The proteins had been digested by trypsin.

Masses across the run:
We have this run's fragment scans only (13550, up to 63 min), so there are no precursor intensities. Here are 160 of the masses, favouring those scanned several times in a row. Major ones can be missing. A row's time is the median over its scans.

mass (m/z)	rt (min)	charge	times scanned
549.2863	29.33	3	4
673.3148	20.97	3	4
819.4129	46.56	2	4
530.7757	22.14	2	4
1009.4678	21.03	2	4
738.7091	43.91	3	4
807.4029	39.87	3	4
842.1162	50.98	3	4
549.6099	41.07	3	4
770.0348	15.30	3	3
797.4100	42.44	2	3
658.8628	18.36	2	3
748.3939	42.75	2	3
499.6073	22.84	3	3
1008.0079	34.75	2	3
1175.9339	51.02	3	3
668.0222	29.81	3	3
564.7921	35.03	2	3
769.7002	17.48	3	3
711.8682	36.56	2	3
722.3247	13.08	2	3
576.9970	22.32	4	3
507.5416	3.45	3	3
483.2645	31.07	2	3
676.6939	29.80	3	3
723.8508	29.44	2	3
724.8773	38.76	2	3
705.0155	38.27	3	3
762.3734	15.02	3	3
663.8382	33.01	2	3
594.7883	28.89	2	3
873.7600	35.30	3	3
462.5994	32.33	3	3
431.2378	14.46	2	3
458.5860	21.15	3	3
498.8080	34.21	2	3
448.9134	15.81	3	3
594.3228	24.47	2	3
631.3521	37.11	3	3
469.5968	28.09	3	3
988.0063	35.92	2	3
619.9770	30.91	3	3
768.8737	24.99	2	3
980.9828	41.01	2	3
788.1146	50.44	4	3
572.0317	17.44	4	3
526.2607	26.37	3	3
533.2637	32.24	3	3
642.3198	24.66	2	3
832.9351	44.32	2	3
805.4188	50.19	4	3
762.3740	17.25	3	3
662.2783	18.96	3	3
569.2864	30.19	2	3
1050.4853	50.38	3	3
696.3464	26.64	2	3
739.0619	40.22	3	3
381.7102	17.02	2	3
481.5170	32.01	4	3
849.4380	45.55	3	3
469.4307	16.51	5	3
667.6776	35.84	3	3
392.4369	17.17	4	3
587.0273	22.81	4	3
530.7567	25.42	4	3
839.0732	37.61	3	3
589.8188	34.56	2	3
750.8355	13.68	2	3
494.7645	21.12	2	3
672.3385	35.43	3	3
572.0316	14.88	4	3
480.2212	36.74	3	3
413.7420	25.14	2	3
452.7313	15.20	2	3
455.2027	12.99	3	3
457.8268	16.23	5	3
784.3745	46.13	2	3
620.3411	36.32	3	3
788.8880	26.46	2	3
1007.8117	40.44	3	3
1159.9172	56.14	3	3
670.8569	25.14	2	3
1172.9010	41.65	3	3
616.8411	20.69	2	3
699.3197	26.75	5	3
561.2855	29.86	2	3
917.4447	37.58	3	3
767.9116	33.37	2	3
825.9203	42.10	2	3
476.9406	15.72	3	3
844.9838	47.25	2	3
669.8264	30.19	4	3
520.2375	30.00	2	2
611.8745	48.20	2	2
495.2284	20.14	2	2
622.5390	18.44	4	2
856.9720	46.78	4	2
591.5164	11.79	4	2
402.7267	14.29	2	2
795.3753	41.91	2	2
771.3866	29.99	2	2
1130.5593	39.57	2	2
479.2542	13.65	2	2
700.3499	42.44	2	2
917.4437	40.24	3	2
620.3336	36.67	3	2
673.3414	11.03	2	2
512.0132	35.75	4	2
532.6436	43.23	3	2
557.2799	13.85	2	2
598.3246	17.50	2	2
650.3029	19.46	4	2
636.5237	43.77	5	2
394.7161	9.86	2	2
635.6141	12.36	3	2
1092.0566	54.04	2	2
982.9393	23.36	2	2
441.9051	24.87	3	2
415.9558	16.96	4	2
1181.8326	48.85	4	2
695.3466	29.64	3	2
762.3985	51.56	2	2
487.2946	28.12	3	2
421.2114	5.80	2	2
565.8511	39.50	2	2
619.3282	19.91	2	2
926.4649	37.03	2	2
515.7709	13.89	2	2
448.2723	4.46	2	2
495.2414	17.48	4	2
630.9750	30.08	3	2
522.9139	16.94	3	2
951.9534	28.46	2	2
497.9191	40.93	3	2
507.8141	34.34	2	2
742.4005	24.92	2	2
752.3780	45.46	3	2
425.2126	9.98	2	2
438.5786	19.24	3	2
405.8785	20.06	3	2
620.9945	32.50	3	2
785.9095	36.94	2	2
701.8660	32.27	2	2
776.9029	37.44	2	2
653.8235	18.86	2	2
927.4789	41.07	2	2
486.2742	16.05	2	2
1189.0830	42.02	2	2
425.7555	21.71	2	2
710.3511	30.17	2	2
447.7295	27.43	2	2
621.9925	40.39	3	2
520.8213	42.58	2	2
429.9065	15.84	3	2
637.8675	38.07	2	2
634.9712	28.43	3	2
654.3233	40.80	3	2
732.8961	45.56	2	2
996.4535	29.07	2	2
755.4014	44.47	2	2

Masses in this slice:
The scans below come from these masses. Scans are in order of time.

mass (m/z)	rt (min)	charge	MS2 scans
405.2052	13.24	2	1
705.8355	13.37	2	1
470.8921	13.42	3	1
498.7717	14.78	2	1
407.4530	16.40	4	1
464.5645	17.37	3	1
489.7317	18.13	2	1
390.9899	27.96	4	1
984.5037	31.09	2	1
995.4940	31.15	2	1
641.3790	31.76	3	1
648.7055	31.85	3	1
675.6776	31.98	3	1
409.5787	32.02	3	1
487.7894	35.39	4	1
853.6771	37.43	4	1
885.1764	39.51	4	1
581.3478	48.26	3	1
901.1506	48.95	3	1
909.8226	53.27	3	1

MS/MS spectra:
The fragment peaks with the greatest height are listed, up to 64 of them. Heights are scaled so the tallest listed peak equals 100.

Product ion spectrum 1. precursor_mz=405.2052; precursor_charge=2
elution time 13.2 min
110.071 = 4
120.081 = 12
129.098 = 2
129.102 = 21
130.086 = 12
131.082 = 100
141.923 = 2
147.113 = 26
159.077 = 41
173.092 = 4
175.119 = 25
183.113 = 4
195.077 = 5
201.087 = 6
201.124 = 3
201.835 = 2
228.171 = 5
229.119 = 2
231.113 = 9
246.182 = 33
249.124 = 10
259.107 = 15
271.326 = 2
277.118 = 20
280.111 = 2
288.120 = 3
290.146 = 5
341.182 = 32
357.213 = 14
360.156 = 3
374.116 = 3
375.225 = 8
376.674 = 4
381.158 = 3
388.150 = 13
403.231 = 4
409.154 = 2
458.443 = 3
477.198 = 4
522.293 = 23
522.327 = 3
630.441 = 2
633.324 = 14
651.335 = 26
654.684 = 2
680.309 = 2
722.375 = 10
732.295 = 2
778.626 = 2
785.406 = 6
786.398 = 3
What each peak is: 120.081 Imm-F, 129.102 y1-18, 130.086 y1-17, 131.082 a2, 147.113 y1, 159.077 b2, 228.171 y2-18, 246.182 y2, 249.124 internal-EF-28, 259.107 internal-EF-18, 277.118 internal-EF, 288.120 b3, 522.293 y4, 633.324 y5-18, 651.335 y5
Peptide call: GTEEFVK
Confidence: favoured
Runners-up: GTEFEVK, outside chance

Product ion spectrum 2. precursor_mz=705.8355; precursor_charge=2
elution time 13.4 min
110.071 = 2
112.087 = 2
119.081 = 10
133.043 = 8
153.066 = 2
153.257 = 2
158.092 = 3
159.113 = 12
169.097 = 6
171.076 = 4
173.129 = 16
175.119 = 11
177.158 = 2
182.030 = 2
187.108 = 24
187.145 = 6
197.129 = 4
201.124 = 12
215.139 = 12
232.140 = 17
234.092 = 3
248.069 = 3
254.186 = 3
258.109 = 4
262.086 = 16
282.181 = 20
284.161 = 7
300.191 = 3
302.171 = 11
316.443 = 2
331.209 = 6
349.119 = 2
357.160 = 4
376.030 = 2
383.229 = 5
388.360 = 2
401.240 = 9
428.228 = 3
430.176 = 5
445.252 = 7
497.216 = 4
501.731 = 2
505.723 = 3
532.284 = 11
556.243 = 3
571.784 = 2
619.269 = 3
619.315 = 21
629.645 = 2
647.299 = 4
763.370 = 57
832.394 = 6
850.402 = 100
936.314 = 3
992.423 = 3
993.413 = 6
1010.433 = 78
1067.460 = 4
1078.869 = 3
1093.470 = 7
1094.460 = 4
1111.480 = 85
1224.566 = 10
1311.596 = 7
What each peak is: 112.087 Imm-R-17, 133.043 Imm-C(cam), 158.092 y1-17, 159.113 a2, 169.097 b2-18, 173.129 internal-SI-28, 175.119 y1, 187.108 b2, 187.145 internal-IT-28, 197.129 internal-IT-18, 201.124 internal-SI, 215.139 internal-IT, 232.140 y2, 234.092 internal-TC(+57.02)-28, 248.069 internal-C(+57.02)S, 262.086 internal-TC(+57.02), 282.181 b3-18, 284.161 internal-SIT-18, 300.191 b3, 302.171 internal-SIT, 331.209 y3, 349.119 internal-TC(+57.02)S, 383.229 b4-18, 401.240 b4, 428.228 y4-17, 445.252 y4, 505.723 y10^2, 532.284 y5, 556.243 y11^2, 619.315 y6, 647.299 y13-18^2, 763.370 y8, 832.394 y9-18, 850.402 y9, 992.423 y10-18, 993.413 y10-17, 1010.433 y10, 1093.470 y11-18, 1094.460 y11-17, 1111.480 y11, 1224.566 y12, 1311.596 y13
Peptide call: VSITC(+57.02)SGSSSNVGR
Confidence: secure

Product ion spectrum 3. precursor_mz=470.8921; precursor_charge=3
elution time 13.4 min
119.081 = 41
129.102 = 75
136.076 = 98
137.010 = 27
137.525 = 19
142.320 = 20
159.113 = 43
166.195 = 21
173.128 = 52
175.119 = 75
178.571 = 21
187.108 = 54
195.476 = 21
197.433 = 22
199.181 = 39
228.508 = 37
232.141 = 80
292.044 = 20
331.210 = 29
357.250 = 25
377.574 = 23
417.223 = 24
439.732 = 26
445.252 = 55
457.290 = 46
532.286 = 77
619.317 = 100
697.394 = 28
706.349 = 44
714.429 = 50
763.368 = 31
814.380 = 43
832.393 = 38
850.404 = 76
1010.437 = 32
The same neutral mass as scan 2, in a different charge state and at about the same time. Recurring here: scan 2's y2, y3, y4, y5, y6, y8, y9 and y10.
What each peak is: 159.113 a2, 175.119 y1, 187.108 b2, 232.141 y2, 331.210 y3, 445.252 y4, 532.286 y5, 619.317 y6, 706.349 y7, 763.368 y8, 832.393 y9-18, 850.404 y9, 1010.437 y10
Peptide call: VSITC(+57.02)SGSSSNVGR
Confidence: secure

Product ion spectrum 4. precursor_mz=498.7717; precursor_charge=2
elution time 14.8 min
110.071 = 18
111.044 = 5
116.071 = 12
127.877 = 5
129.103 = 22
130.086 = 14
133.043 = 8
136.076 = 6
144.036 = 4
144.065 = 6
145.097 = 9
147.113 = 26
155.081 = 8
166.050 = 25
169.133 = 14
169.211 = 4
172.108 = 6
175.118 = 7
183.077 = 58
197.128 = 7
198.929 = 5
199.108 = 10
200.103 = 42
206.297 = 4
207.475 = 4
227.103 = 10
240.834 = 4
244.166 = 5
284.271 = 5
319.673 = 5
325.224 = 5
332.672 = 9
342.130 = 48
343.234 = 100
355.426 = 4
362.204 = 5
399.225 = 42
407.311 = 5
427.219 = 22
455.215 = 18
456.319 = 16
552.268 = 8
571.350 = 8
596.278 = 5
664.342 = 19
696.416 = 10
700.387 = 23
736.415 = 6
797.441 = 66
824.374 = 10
What each peak is: 129.103 y1-18, 130.086 y1-17, 147.113 y1, 169.133 internal-PV-28, 172.108 a2, 183.077 b2-17, 197.128 internal-PV, 199.108 internal-PE-28, 200.103 b2, 227.103 internal-PE, 325.224 y3-18, 342.130 internal-PED, 343.234 y3, 399.225 y7^2, 455.215 internal-PEDI, 456.319 y4, 552.268 internal-PEDIP, 571.350 y5, 700.387 y6, 797.441 y7
Peptide call: AQPEDIPVK
Confidence: secure

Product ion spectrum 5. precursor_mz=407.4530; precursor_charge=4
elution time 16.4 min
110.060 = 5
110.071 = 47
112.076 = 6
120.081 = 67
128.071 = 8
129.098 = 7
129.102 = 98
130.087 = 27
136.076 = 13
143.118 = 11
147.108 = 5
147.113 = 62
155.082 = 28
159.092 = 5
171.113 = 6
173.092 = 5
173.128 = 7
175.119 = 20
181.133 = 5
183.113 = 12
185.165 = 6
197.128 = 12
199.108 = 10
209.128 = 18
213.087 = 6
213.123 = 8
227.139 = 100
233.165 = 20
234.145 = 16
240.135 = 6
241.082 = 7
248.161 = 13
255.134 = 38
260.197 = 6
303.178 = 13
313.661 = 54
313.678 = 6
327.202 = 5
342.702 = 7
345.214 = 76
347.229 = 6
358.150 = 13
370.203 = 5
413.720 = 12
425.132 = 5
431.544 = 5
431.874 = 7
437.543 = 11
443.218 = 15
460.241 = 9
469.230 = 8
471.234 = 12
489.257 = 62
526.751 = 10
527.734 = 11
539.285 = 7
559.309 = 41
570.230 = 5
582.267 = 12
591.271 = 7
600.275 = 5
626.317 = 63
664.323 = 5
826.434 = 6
What each peak is: 110.071 Imm-H, 159.092 Imm-W, 173.092 a2, 175.119 y1, 303.178 y2, 313.661 y4^2, 370.203 y5^2, 413.720 y6^2, 443.218 y10^3, 471.234 y7^2, 489.257 y3, 526.751 y8-18^2, 539.285 b5-18, 591.271 y9-18^2, 600.275 y9^2, 626.317 y4, 664.323 y10^2, 826.434 y6
Peptide call: EAVKEEDSIHWQR
Confidence: secure

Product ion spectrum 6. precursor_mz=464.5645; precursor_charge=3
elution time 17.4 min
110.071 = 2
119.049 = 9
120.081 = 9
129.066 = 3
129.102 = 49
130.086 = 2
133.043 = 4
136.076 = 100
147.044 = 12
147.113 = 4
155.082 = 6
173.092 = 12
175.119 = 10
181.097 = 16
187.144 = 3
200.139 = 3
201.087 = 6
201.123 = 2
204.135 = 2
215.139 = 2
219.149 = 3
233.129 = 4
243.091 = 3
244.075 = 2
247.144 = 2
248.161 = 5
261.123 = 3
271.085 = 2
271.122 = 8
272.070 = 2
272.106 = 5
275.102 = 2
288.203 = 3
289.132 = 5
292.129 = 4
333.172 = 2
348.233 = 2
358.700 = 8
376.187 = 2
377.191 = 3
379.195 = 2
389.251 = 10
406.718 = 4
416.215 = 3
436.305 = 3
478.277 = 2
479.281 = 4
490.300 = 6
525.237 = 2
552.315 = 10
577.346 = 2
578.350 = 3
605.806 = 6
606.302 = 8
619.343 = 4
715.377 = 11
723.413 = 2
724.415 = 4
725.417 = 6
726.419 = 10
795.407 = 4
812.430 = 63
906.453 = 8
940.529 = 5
What each peak is: 133.043 Imm-C(cam), 136.076 Imm-Y, 175.119 y1, 187.144 internal-TL-28, 215.139 internal-TL, 233.129 internal-PY-28, 261.123 internal-PY, 275.102 b2-17, 288.203 y2, 289.132 internal-C(+57.02)K, 292.129 b2, 389.251 y3, 406.718 y6^2, 525.237 internal-PYYT, 552.315 y4, 605.806 y9-18^2, 606.302 y9-17^2, 715.377 y5, 795.407 y6-17, 812.430 y6, 940.529 y7
Peptide call: YQC(+57.02)KPYYTLR
Confidence: secure

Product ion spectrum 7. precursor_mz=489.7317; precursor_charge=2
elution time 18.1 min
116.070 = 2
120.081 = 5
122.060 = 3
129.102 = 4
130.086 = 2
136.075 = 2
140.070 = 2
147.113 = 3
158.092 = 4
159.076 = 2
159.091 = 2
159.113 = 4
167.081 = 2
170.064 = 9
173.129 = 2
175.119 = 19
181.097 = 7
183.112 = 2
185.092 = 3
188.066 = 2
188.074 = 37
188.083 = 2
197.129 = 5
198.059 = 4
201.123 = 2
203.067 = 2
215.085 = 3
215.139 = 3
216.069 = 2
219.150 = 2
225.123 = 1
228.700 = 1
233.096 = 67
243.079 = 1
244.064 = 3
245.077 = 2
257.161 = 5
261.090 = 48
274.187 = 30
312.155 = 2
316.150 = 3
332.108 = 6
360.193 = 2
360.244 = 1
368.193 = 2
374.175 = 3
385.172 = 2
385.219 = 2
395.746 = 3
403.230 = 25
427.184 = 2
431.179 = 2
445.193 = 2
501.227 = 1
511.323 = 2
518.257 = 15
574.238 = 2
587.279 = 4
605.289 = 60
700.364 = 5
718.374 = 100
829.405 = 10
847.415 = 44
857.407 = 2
What each peak is: 158.092 y1-17, 173.129 internal-LS-28, 175.119 y1, 183.112 internal-LS-18, 201.123 internal-LS, 203.067 internal-SD, 233.096 a2, 243.079 b2-18, 245.077 internal-DE, 257.161 y2-17, 261.090 b2, 274.187 y2, 316.150 internal-LSD, 332.108 internal-SDE, 374.175 b3, 385.219 y3-18, 403.230 y3, 431.179 internal-SDEV, 445.193 internal-ELSD, 501.227 y4-17, 518.257 y4, 587.279 y5-18, 605.289 y5, 700.364 y6-18, 718.374 y6, 829.405 y7-18, 847.415 y7
Peptide call: MELSDEVR
Confidence: secure

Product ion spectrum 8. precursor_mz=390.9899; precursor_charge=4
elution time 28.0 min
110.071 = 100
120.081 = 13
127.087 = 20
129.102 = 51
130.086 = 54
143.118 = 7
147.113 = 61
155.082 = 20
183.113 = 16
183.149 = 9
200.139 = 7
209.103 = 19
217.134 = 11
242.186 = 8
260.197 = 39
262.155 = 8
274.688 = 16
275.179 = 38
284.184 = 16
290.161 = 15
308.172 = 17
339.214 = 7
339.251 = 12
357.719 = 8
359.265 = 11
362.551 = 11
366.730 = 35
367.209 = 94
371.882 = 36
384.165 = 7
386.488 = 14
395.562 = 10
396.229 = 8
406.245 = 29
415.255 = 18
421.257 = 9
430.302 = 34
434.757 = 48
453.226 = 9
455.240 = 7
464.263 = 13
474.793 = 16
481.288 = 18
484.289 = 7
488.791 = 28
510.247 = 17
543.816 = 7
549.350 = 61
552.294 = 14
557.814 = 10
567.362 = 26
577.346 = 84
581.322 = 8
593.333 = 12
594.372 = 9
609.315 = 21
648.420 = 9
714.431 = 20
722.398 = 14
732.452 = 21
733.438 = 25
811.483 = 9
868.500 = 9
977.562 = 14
What each peak is: 110.071 Imm-H, 120.081 Imm-F, 127.087 internal-GP-28, 129.102 y1-18, 130.086 y1-17, 147.113 y1, 155.082 internal-GP, 200.139 a2, 209.103 internal-HA, 242.186 y2-18, 260.197 y2, 284.184 y5^2, 308.172 internal-HAV, 357.719 y6^2, 359.265 y3, 366.730 b7-18^2, 367.209 b3-17, 386.488 precursor-18^4, 406.245 y7^2, 415.255 b8-18^2, 421.257 internal-HAVL, 430.302 y4, 434.757 y8^2, 453.226 internal-PFHA, 455.240 internal-FHAV, 464.263 b4-17, 481.288 b4, 484.289 y9^2, 488.791 b9-18^2, 552.294 internal-PFHAV, 557.814 b10-17^2, 567.362 y5, 577.346 b5-17, 593.333 b11-17^2, 594.372 b5, 714.431 y6, 732.452 b7-18, 733.438 b7-17, 811.483 y7, 868.500 y8, 977.562 b9-17
Peptide call: QVRPIVGPFHAVLK
Confidence: secure

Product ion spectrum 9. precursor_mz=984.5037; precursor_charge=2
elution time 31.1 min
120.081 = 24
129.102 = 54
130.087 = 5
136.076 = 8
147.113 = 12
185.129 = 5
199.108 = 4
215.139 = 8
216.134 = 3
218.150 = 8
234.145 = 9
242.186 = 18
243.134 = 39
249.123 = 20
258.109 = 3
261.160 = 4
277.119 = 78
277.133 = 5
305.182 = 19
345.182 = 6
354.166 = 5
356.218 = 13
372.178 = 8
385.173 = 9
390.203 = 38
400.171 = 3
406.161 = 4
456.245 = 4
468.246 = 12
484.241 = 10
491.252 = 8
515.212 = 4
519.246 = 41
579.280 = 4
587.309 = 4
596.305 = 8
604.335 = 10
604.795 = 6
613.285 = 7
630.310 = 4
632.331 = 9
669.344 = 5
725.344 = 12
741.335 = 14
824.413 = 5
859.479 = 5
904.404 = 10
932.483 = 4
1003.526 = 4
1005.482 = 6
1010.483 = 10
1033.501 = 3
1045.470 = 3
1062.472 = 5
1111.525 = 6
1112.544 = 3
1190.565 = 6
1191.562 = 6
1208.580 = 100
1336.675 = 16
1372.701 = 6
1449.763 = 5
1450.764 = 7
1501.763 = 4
What each peak is: 120.081 Imm-F, 129.102 y1-18, 130.087 y1-17, 136.076 Imm-Y, 147.113 y1, 199.108 internal-PT, 215.139 internal-EL-28, 218.150 y2, 242.186 internal-LK, 243.134 internal-EL, 249.123 a2, 258.109 internal-EQ, 277.119 b2, 305.182 y3, 354.166 internal-ELE-18, 356.218 internal-LEL, 372.178 internal-ELE, 385.173 internal-PTGE, 390.203 b3, 468.246 y4, 484.241 internal-PTGEV, 491.252 a4, 519.246 b4, 579.280 y5-17, 596.305 y5, 604.335 a5, 604.795 y11^2, 613.285 internal-PTGEVE, 632.331 b5, 725.344 y6, 824.413 y7, 1010.483 y9, 1111.525 y10, 1190.565 y11-18, 1191.562 y11-17, 1208.580 y11, 1336.675 y12, 1372.701 b12, 1449.763 y13, 1450.764 y13 M+1
Peptide call: FELELKPTGEVEQYSAK
Confidence: secure

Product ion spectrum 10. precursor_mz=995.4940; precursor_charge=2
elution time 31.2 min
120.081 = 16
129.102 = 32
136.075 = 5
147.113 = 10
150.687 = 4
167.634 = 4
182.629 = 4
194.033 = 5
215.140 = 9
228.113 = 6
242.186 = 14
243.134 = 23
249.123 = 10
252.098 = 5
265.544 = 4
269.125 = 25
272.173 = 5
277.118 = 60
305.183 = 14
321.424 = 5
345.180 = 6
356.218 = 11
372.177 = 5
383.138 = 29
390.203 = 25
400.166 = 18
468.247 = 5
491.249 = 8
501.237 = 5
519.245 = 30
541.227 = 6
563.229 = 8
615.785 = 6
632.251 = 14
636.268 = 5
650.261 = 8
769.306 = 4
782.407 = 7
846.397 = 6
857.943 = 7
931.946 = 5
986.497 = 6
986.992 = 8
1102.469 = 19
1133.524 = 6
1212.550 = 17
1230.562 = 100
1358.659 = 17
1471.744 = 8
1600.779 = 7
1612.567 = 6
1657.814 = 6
Relative to scan 9, this peptide measures about 21.98 Da heavier. Shared peaks include scan 9's b2, b3, b4, y1, y3 and y4. Shifted by that mass, divided by the ion's charge: scan 9's y7 to 846.397, y11 to 1230.562, y11^2 to 615.785, y12 to 1358.659, y13 to 1471.744.
What each peak is: 120.081 Imm-F, 129.102 y1-18, 136.075 Imm-Y, 147.113 y1, 215.140 internal-EL-28, 242.186 internal-LK, 243.134 internal-EL, 249.123 a2, 277.118 b2, 305.183 y3, 356.218 internal-LEL, 372.177 internal-ELE, 390.203 b3, 468.247 y4, 491.249 a4, 501.237 b4-18, 519.245 b4, 615.785 y11^2, 846.397 y7, 986.497 precursor-18^2, 986.992 precursor-18^2 M+1, 1212.550 y11-18, 1230.562 y11, 1358.659 y12, 1471.744 y13, 1600.779 y14
Peptide call: FELELKPTGEVEQYSAK plus a sodium ion in place of a proton (+21.982 Da), site not determined
Confidence: probable

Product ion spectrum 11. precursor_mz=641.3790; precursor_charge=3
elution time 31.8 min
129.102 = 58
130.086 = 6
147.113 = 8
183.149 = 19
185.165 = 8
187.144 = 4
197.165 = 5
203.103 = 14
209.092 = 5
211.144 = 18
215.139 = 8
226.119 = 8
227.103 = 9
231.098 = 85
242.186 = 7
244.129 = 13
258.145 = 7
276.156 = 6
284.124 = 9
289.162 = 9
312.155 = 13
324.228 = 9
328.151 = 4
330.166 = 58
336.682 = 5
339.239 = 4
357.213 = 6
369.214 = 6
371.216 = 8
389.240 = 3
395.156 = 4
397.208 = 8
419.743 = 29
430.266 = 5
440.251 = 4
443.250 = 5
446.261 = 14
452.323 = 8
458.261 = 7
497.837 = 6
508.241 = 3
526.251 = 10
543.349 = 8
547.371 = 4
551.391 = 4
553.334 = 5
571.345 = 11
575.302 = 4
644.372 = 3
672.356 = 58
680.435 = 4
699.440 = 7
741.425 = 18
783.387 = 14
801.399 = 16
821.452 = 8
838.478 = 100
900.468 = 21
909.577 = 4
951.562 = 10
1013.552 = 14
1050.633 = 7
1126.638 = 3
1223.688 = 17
What each peak is: 129.102 y1-18, 130.086 y1-17, 147.113 y1, 226.119 b2-18, 227.103 b2-17, 244.129 b2, 258.145 y2-18, 276.156 y2, 284.124 internal-PEG, 324.228 internal-PLL, 328.151 b3-17, 336.682 y6^2, 339.239 internal-IKP, 389.240 y3, 397.208 internal-PEGL, 430.266 a4, 440.251 b4-18, 446.261 y4, 452.323 internal-IIKP, 458.261 b4, 526.251 internal-PEGLE, 543.349 a5, 553.334 b5-18, 571.345 b5, 575.302 y5, 672.356 y6, 699.440 b6, 783.387 y7-18, 801.399 y7, 900.468 y8, 909.577 b8, 1013.552 y9, 1126.638 y10, 1223.688 y11
Peptide call: KDTIIKPLLVEPEGLEK
Confidence: secure
Probable co-eluting peptide: TEVIPPLIENR (2+), giving 231.098 b2, 289.162 y2, 330.166 b3, 443.250 b4, 644.372 y5, 741.425 y6, 838.478 y7, 951.562 y8, 1050.633 y9

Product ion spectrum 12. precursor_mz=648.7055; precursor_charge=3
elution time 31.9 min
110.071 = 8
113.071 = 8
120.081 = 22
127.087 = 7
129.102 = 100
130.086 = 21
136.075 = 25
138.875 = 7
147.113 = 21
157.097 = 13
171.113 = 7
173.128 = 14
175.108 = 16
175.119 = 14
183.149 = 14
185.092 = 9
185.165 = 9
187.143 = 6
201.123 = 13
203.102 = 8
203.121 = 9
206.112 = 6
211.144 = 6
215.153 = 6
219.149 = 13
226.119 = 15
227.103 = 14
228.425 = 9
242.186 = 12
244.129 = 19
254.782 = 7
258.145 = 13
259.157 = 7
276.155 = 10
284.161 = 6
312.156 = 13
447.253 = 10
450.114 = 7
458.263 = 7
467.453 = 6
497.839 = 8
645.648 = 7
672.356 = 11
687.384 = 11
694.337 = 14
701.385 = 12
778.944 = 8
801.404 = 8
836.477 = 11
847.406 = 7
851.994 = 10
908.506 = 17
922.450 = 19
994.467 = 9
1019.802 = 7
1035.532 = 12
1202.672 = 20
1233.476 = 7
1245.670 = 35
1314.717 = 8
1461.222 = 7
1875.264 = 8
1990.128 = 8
Against scan 11, this peptide measures about 21.98 Da heavier. Shared peaks include that scan's b2, b4, y1 and y2. Shifted by that mass: scan 11's y6 to 694.337, y8 to 922.450, y9 to 1035.532, y11 to 1245.670.
What each peak is: 129.102 y1-18, 130.086 y1-17, 147.113 y1, 226.119 b2-18, 227.103 b2-17, 244.129 b2, 258.145 y2-18, 276.155 y2, 458.263 b4, 687.384 y12^2, 694.337 y6, 908.506 y16^2, 922.450 y8, 1035.532 y9, 1245.670 y11
Peptide call: KDTIIKPLLVEPEGLEK plus a sodium ion in place of a proton (+21.982 Da), site not determined
Confidence: probable

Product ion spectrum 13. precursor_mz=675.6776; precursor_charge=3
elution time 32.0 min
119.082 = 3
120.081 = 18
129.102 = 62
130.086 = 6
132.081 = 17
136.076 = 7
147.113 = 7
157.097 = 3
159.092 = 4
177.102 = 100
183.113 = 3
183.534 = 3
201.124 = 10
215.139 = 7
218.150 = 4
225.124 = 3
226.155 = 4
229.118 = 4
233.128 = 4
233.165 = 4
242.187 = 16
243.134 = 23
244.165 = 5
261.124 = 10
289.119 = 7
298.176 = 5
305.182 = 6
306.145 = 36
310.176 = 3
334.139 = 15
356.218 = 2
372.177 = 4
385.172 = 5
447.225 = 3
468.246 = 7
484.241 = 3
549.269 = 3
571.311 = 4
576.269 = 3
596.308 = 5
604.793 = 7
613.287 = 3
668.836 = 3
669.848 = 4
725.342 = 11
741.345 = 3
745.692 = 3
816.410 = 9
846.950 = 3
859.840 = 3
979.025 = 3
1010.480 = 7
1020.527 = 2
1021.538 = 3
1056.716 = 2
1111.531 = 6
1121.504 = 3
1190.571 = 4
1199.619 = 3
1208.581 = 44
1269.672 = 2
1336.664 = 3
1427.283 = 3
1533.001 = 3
Relative to scan 9, the neutral mass is about 57.02 Da heavier. Recurring here: that scan's y4, y5, y6, y9, y10, y11, y11^2 and y12. Moved by the same mass: scan 9's b2 to 334.139, b3 to 447.225, b4 to 576.269.
What each peak is: 120.081 Imm-F, 129.102 y1-18, 130.086 y1-17, 136.076 Imm-Y, 147.113 y1, 177.102 a1, 201.124 y2-17, 215.139 internal-EL-28, 218.150 y2, 225.124 internal-EL-18, 226.155 internal-KP, 229.118 internal-EV, 242.187 internal-LK, 243.134 internal-EL, 305.182 y3, 306.145 a2, 334.139 b2, 356.218 internal-LEL, 372.177 internal-ELE, 385.172 internal-PTGE, 447.225 b3, 468.246 y4, 484.241 internal-PTGEV, 576.269 b4, 596.308 y5, 604.793 y11^2, 613.287 internal-PTGEVE, 668.836 y12^2, 725.342 y6, 1010.480 y9, 1111.531 y10, 1190.571 y11-18, 1208.581 y11, 1336.664 y12
Peptide call: (+57.02)-FELELKPTGEVEQYSAK
Confidence: favoured
Runners-up: FE(+57.02)LELKPTGEVEQYSAK, outside chance

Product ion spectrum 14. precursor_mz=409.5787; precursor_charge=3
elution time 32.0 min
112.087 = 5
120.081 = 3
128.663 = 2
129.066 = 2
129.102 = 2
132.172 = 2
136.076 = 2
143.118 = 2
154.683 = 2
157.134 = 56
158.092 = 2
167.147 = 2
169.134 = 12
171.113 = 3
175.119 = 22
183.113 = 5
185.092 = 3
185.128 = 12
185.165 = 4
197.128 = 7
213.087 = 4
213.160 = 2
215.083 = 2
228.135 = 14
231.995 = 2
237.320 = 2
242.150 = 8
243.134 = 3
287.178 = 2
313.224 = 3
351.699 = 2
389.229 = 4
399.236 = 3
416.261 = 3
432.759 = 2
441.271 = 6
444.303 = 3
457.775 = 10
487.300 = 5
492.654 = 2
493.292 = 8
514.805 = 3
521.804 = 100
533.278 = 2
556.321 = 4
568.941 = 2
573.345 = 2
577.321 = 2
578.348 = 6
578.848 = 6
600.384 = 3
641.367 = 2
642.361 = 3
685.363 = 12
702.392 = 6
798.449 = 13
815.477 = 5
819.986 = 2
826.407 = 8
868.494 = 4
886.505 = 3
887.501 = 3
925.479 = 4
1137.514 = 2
What each peak is: 112.087 Imm-R-17, 129.066 internal-GA, 143.118 internal-LG-28, 157.134 a2, 158.092 y1-17, 171.113 internal-LG, 175.119 y1, 185.128 b2, 185.165 internal-VL-28, 213.160 internal-VL, 228.135 internal-GAV, 242.150 b3, 243.134 internal-LE, 287.178 y4^2, 351.699 y5^2, 399.236 y6-18^2, 444.303 y3, 457.775 y7^2, 493.292 y8^2, 521.804 y9^2, 556.321 y4-17, 573.345 y4, 578.348 y10^2, 578.848 y10^2 M+1, 685.363 y5-17, 702.392 y5, 798.449 y6-17, 815.477 y6
Peptide call: ALGAVLEELRR
Confidence: secure

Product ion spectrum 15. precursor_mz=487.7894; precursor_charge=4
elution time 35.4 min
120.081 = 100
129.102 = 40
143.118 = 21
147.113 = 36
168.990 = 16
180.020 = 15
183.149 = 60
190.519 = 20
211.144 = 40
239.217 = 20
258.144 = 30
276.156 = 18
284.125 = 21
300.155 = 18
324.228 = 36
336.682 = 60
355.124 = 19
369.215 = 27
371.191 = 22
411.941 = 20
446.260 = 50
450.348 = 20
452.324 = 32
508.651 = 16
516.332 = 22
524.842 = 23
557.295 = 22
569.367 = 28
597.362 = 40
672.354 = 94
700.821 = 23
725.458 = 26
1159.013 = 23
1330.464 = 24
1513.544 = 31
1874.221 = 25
Compared with scan 11, the neutral mass is about 26.01 Da heavier. The peaks in common include that scan's y1, y2, y4, y6 and y6^2. Moved by the same mass: that scan's b5 to 597.362, b6 to 725.458.
What each peak is: 129.102 y1-18, 147.113 y1, 258.144 y2-18, 276.156 y2, 284.125 internal-PEG, 300.155 internal-EGL, 324.228 internal-PLL, 336.682 y6^2, 371.191 b3, 446.260 y4, 452.324 internal-IIKP, 516.332 b9-17^2, 524.842 b9^2, 557.295 y5-18, 569.367 a5, 597.362 b5, 672.354 y6, 725.458 b6
Peptide call: (+26.02)-KDTIIKPLLVEPEGLEK
Confidence: favoured

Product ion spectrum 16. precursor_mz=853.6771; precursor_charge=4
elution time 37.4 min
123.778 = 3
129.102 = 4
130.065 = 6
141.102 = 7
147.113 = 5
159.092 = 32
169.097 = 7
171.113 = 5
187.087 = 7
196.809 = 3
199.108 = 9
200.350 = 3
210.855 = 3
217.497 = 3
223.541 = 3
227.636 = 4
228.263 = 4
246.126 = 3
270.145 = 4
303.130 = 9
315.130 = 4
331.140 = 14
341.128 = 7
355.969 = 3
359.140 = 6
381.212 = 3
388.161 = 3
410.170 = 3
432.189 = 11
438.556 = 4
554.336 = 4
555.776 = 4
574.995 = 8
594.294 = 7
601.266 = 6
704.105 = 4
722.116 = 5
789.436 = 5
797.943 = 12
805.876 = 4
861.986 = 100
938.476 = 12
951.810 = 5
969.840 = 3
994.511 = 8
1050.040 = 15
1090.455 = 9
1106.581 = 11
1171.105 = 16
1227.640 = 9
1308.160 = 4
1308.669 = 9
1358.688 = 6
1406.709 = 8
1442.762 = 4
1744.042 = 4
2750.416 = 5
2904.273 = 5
What each peak is: 129.102 y1-18, 141.102 internal-PA-28, 147.113 y1, 159.092 Imm-W, 169.097 internal-PA, 171.113 internal-TP-28, 199.108 internal-TP, 270.145 internal-TPA, 331.140 b3, 341.128 internal-PTC(+57.02)-18, 359.140 internal-PTC(+57.02), 432.189 b4, 574.995 y15^3, 601.266 internal-PTC(+57.02)IE, 861.986 y15^2, 1050.040 y18^2, 1106.581 y19^2, 1171.105 y20^2, 1227.640 y21^2, 1406.709 y24^2
Peptide call: SGWTPAPTC(+57.02)IEITC(+57.02)DPPRIPNGVYRPELSK
Confidence: probable

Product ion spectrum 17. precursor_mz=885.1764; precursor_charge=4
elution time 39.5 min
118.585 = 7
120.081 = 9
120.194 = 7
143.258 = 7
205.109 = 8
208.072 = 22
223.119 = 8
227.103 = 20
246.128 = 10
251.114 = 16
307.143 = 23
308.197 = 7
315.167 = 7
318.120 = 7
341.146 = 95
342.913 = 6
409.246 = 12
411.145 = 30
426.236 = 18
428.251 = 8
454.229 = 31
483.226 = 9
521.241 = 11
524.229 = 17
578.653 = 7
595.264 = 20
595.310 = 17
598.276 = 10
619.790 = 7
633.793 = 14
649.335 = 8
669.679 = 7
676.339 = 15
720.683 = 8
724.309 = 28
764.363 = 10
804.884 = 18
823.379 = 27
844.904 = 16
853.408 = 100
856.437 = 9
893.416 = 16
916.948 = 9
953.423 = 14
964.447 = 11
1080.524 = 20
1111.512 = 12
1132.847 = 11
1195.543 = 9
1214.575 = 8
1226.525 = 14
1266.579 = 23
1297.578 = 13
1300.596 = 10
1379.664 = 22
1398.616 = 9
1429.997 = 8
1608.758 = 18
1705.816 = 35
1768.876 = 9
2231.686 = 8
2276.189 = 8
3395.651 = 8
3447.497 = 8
What each peak is: 120.081 Imm-F, 223.119 a2, 227.103 internal-PE, 251.114 b2, 307.143 y2, 308.197 internal-LPP, 315.167 internal-KDA, 341.146 internal-PEN, 409.246 internal-PPLT, 411.145 b3, 428.251 internal-KDAI, 454.229 internal-IPEN, 521.241 y4, 524.229 b4, 595.264 b5, 595.310 internal-PPLTAD, 598.276 b10^2, 633.793 b11^2, 649.335 y5, 676.339 b18^3, 724.309 b6, 764.363 y6, 804.884 y14^2, 823.379 b7, 844.904 y15-17^2, 853.408 y15^2, 916.948 b16^2, 964.447 y8, 1080.524 b9, 1111.512 y9, 1195.543 b10, 1266.579 b11, 1297.578 y11, 1379.664 b12, 1398.616 y12, 1608.758 y14, 1705.816 y15
Peptide call: (+26.02)-SHC(+57.02)IAEVEKDAIPENLPPLTADFAEDKDVC(+57.02)K
Confidence: probable

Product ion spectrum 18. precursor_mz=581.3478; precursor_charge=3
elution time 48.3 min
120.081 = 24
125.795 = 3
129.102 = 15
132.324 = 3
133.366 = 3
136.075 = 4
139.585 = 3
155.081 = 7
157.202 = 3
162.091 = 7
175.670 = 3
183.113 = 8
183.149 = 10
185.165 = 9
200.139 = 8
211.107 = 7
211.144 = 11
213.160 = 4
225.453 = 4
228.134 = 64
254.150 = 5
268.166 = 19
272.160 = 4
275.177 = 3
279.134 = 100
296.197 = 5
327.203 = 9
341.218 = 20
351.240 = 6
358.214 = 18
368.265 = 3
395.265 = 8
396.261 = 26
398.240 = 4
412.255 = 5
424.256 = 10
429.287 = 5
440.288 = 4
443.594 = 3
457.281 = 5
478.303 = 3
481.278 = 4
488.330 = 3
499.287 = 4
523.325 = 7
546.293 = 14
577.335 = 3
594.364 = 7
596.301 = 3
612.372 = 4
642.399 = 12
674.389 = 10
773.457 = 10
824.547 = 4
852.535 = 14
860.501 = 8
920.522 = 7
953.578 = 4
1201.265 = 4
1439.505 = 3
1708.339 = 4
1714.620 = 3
What each peak is: 120.081 Imm-F, 136.075 Imm-Y, 155.081 internal-PG, 183.149 internal-PL-28, 185.165 internal-LV-28, 200.139 a2, 211.107 b2-17, 211.144 internal-PL, 213.160 internal-LV, 228.134 b2, 254.150 internal-VAT-18, 268.166 internal-PGI, 272.160 internal-VAT, 279.134 y2, 327.203 internal-NLV, 341.218 b3, 358.214 internal-PLF, 396.261 internal-KPGI, 398.240 internal-NLVA, 440.288 b4, 457.281 internal-PLFV, 546.293 y5, 594.364 b6-18, 612.372 b6, 674.389 y6, 773.457 y7, 920.522 y8
Peptide call: LNLVATPLFVKPGIPY
Confidence: secure

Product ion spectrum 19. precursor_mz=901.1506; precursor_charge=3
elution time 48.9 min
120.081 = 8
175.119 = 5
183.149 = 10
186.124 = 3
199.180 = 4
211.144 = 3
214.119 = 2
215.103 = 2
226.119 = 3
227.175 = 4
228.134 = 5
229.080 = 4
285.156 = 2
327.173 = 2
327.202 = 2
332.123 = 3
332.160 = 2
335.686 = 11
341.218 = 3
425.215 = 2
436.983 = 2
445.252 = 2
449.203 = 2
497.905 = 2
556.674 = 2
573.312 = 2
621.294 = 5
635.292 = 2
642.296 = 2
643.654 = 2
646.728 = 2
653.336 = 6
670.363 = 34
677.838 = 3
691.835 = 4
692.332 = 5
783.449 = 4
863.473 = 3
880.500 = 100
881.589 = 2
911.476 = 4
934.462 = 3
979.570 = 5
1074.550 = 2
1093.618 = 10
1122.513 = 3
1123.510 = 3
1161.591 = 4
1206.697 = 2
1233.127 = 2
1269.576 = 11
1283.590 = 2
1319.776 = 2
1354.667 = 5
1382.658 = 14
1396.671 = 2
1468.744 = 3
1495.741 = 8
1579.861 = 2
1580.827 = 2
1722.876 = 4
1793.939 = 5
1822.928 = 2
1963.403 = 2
What each peak is: 120.081 Imm-F, 175.119 y1, 183.149 internal-PI-28, 186.124 internal-NV-28, 199.180 internal-IL-28, 211.144 internal-PI, 214.119 internal-NV, 215.103 b2, 226.119 internal-PQ, 227.175 internal-IL, 228.134 internal-LN, 327.173 y6-17^2, 327.202 internal-LNV, 335.686 y6^2, 341.218 internal-LLN, 425.215 internal-PQAQ, 445.252 y4, 449.203 b4, 573.312 y5, 635.292 b11^2, 653.336 y6-17, 670.363 y6, 691.835 b12^2, 692.332 b12^2 M+1, 783.449 y7, 863.473 y8-17, 880.500 y8, 911.476 b16^2, 979.570 y9, 1093.618 y10, 1122.513 b10, 1123.510 b10 M+1, 1206.697 y11, 1269.576 b11, 1319.776 y12, 1354.667 a12, 1382.658 b12, 1495.741 b13, 1722.876 b15
Peptide call: VDFSLSSDRDFILLNVPIPQAQAR
Confidence: secure

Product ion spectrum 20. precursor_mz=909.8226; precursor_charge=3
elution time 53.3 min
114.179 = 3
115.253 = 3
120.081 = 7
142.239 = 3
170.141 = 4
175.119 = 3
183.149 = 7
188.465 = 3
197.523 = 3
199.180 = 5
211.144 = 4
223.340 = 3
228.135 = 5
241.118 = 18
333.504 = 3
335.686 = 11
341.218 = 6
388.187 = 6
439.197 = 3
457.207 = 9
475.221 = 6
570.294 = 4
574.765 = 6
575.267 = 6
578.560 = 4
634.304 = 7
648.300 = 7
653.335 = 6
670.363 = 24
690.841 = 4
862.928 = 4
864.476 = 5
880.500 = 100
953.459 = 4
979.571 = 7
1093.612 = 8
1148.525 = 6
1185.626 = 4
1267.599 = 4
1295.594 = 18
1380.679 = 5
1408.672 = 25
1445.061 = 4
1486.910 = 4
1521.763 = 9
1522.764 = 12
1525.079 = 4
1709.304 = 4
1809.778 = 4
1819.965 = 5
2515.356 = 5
Relative to scan 19, the neutral mass is about 26.02 Da heavier. Recurring here: scan 19's y1, y6, y6^2, y8, y9 and y10. Shifted by that mass, divided by the ion's charge: that scan's b2 to 241.118, b4 to 475.221, b10 to 1148.525, b11 to 1295.594, b11^2 to 648.300.
What each peak is: 120.081 Imm-F, 175.119 y1, 183.149 internal-PI-28, 211.144 internal-PI, 228.135 internal-LN, 241.118 b2, 335.686 y6^2, 341.218 internal-LLN, 388.187 b3, 457.207 b4-18, 475.221 b4, 570.294 b5-18, 574.765 b10^2, 575.267 b10^2 M+1, 648.300 b11^2, 653.335 y6-17, 670.363 y6, 880.500 y8, 979.571 y9, 1093.612 y10, 1148.525 b10, 1267.599 a11, 1295.594 b11, 1380.679 a12, 1408.672 b12, 1521.763 b13, 1522.764 b13 M+1
Peptide call: (+26.02)-VDFSLSSDRDFILLNVPIPQAQAR
Confidence: probable

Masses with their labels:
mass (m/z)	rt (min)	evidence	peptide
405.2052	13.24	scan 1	GTEEFVK (uncertain)
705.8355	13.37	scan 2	VSITC(+57.02)SGSSSNVGR
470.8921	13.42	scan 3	VSITC(+57.02)SGSSSNVGR
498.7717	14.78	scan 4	AQPEDIPVK
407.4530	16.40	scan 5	EAVKEEDSIHWQR
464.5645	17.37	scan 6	YQC(+57.02)KPYYTLR
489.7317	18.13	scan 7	MELSDEVR
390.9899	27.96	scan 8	QVRPIVGPFHAVLK
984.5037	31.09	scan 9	FELELKPTGEVEQYSAK
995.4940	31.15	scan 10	FELELKPTGEVEQYSAK plus a sodium ion in place of a proton (+21.982 Da), site not determined
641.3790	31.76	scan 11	KDTIIKPLLVEPEGLEK
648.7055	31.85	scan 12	KDTIIKPLLVEPEGLEK with a sodium ion in place of a proton (+21.982 Da) (unlocalised)
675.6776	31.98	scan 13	(+57.02)-FELELKPTGEVEQYSAK (uncertain)
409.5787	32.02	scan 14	ALGAVLEELRR
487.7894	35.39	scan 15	(+26.02)-KDTIIKPLLVEPEGLEK (uncertain)
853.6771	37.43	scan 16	SGWTPAPTC(+57.02)IEITC(+57.02)DPPRIPNGVYRPELSK
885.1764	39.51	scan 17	(+26.02)-SHC(+57.02)IAEVEKDAIPENLPPLTADFAEDKDVC(+57.02)K
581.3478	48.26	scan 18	LNLVATPLFVKPGIPY
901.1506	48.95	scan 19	VDFSLSSDRDFILLNVPIPQAQAR
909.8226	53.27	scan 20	(+26.02)-VDFSLSSDRDFILLNVPIPQAQAR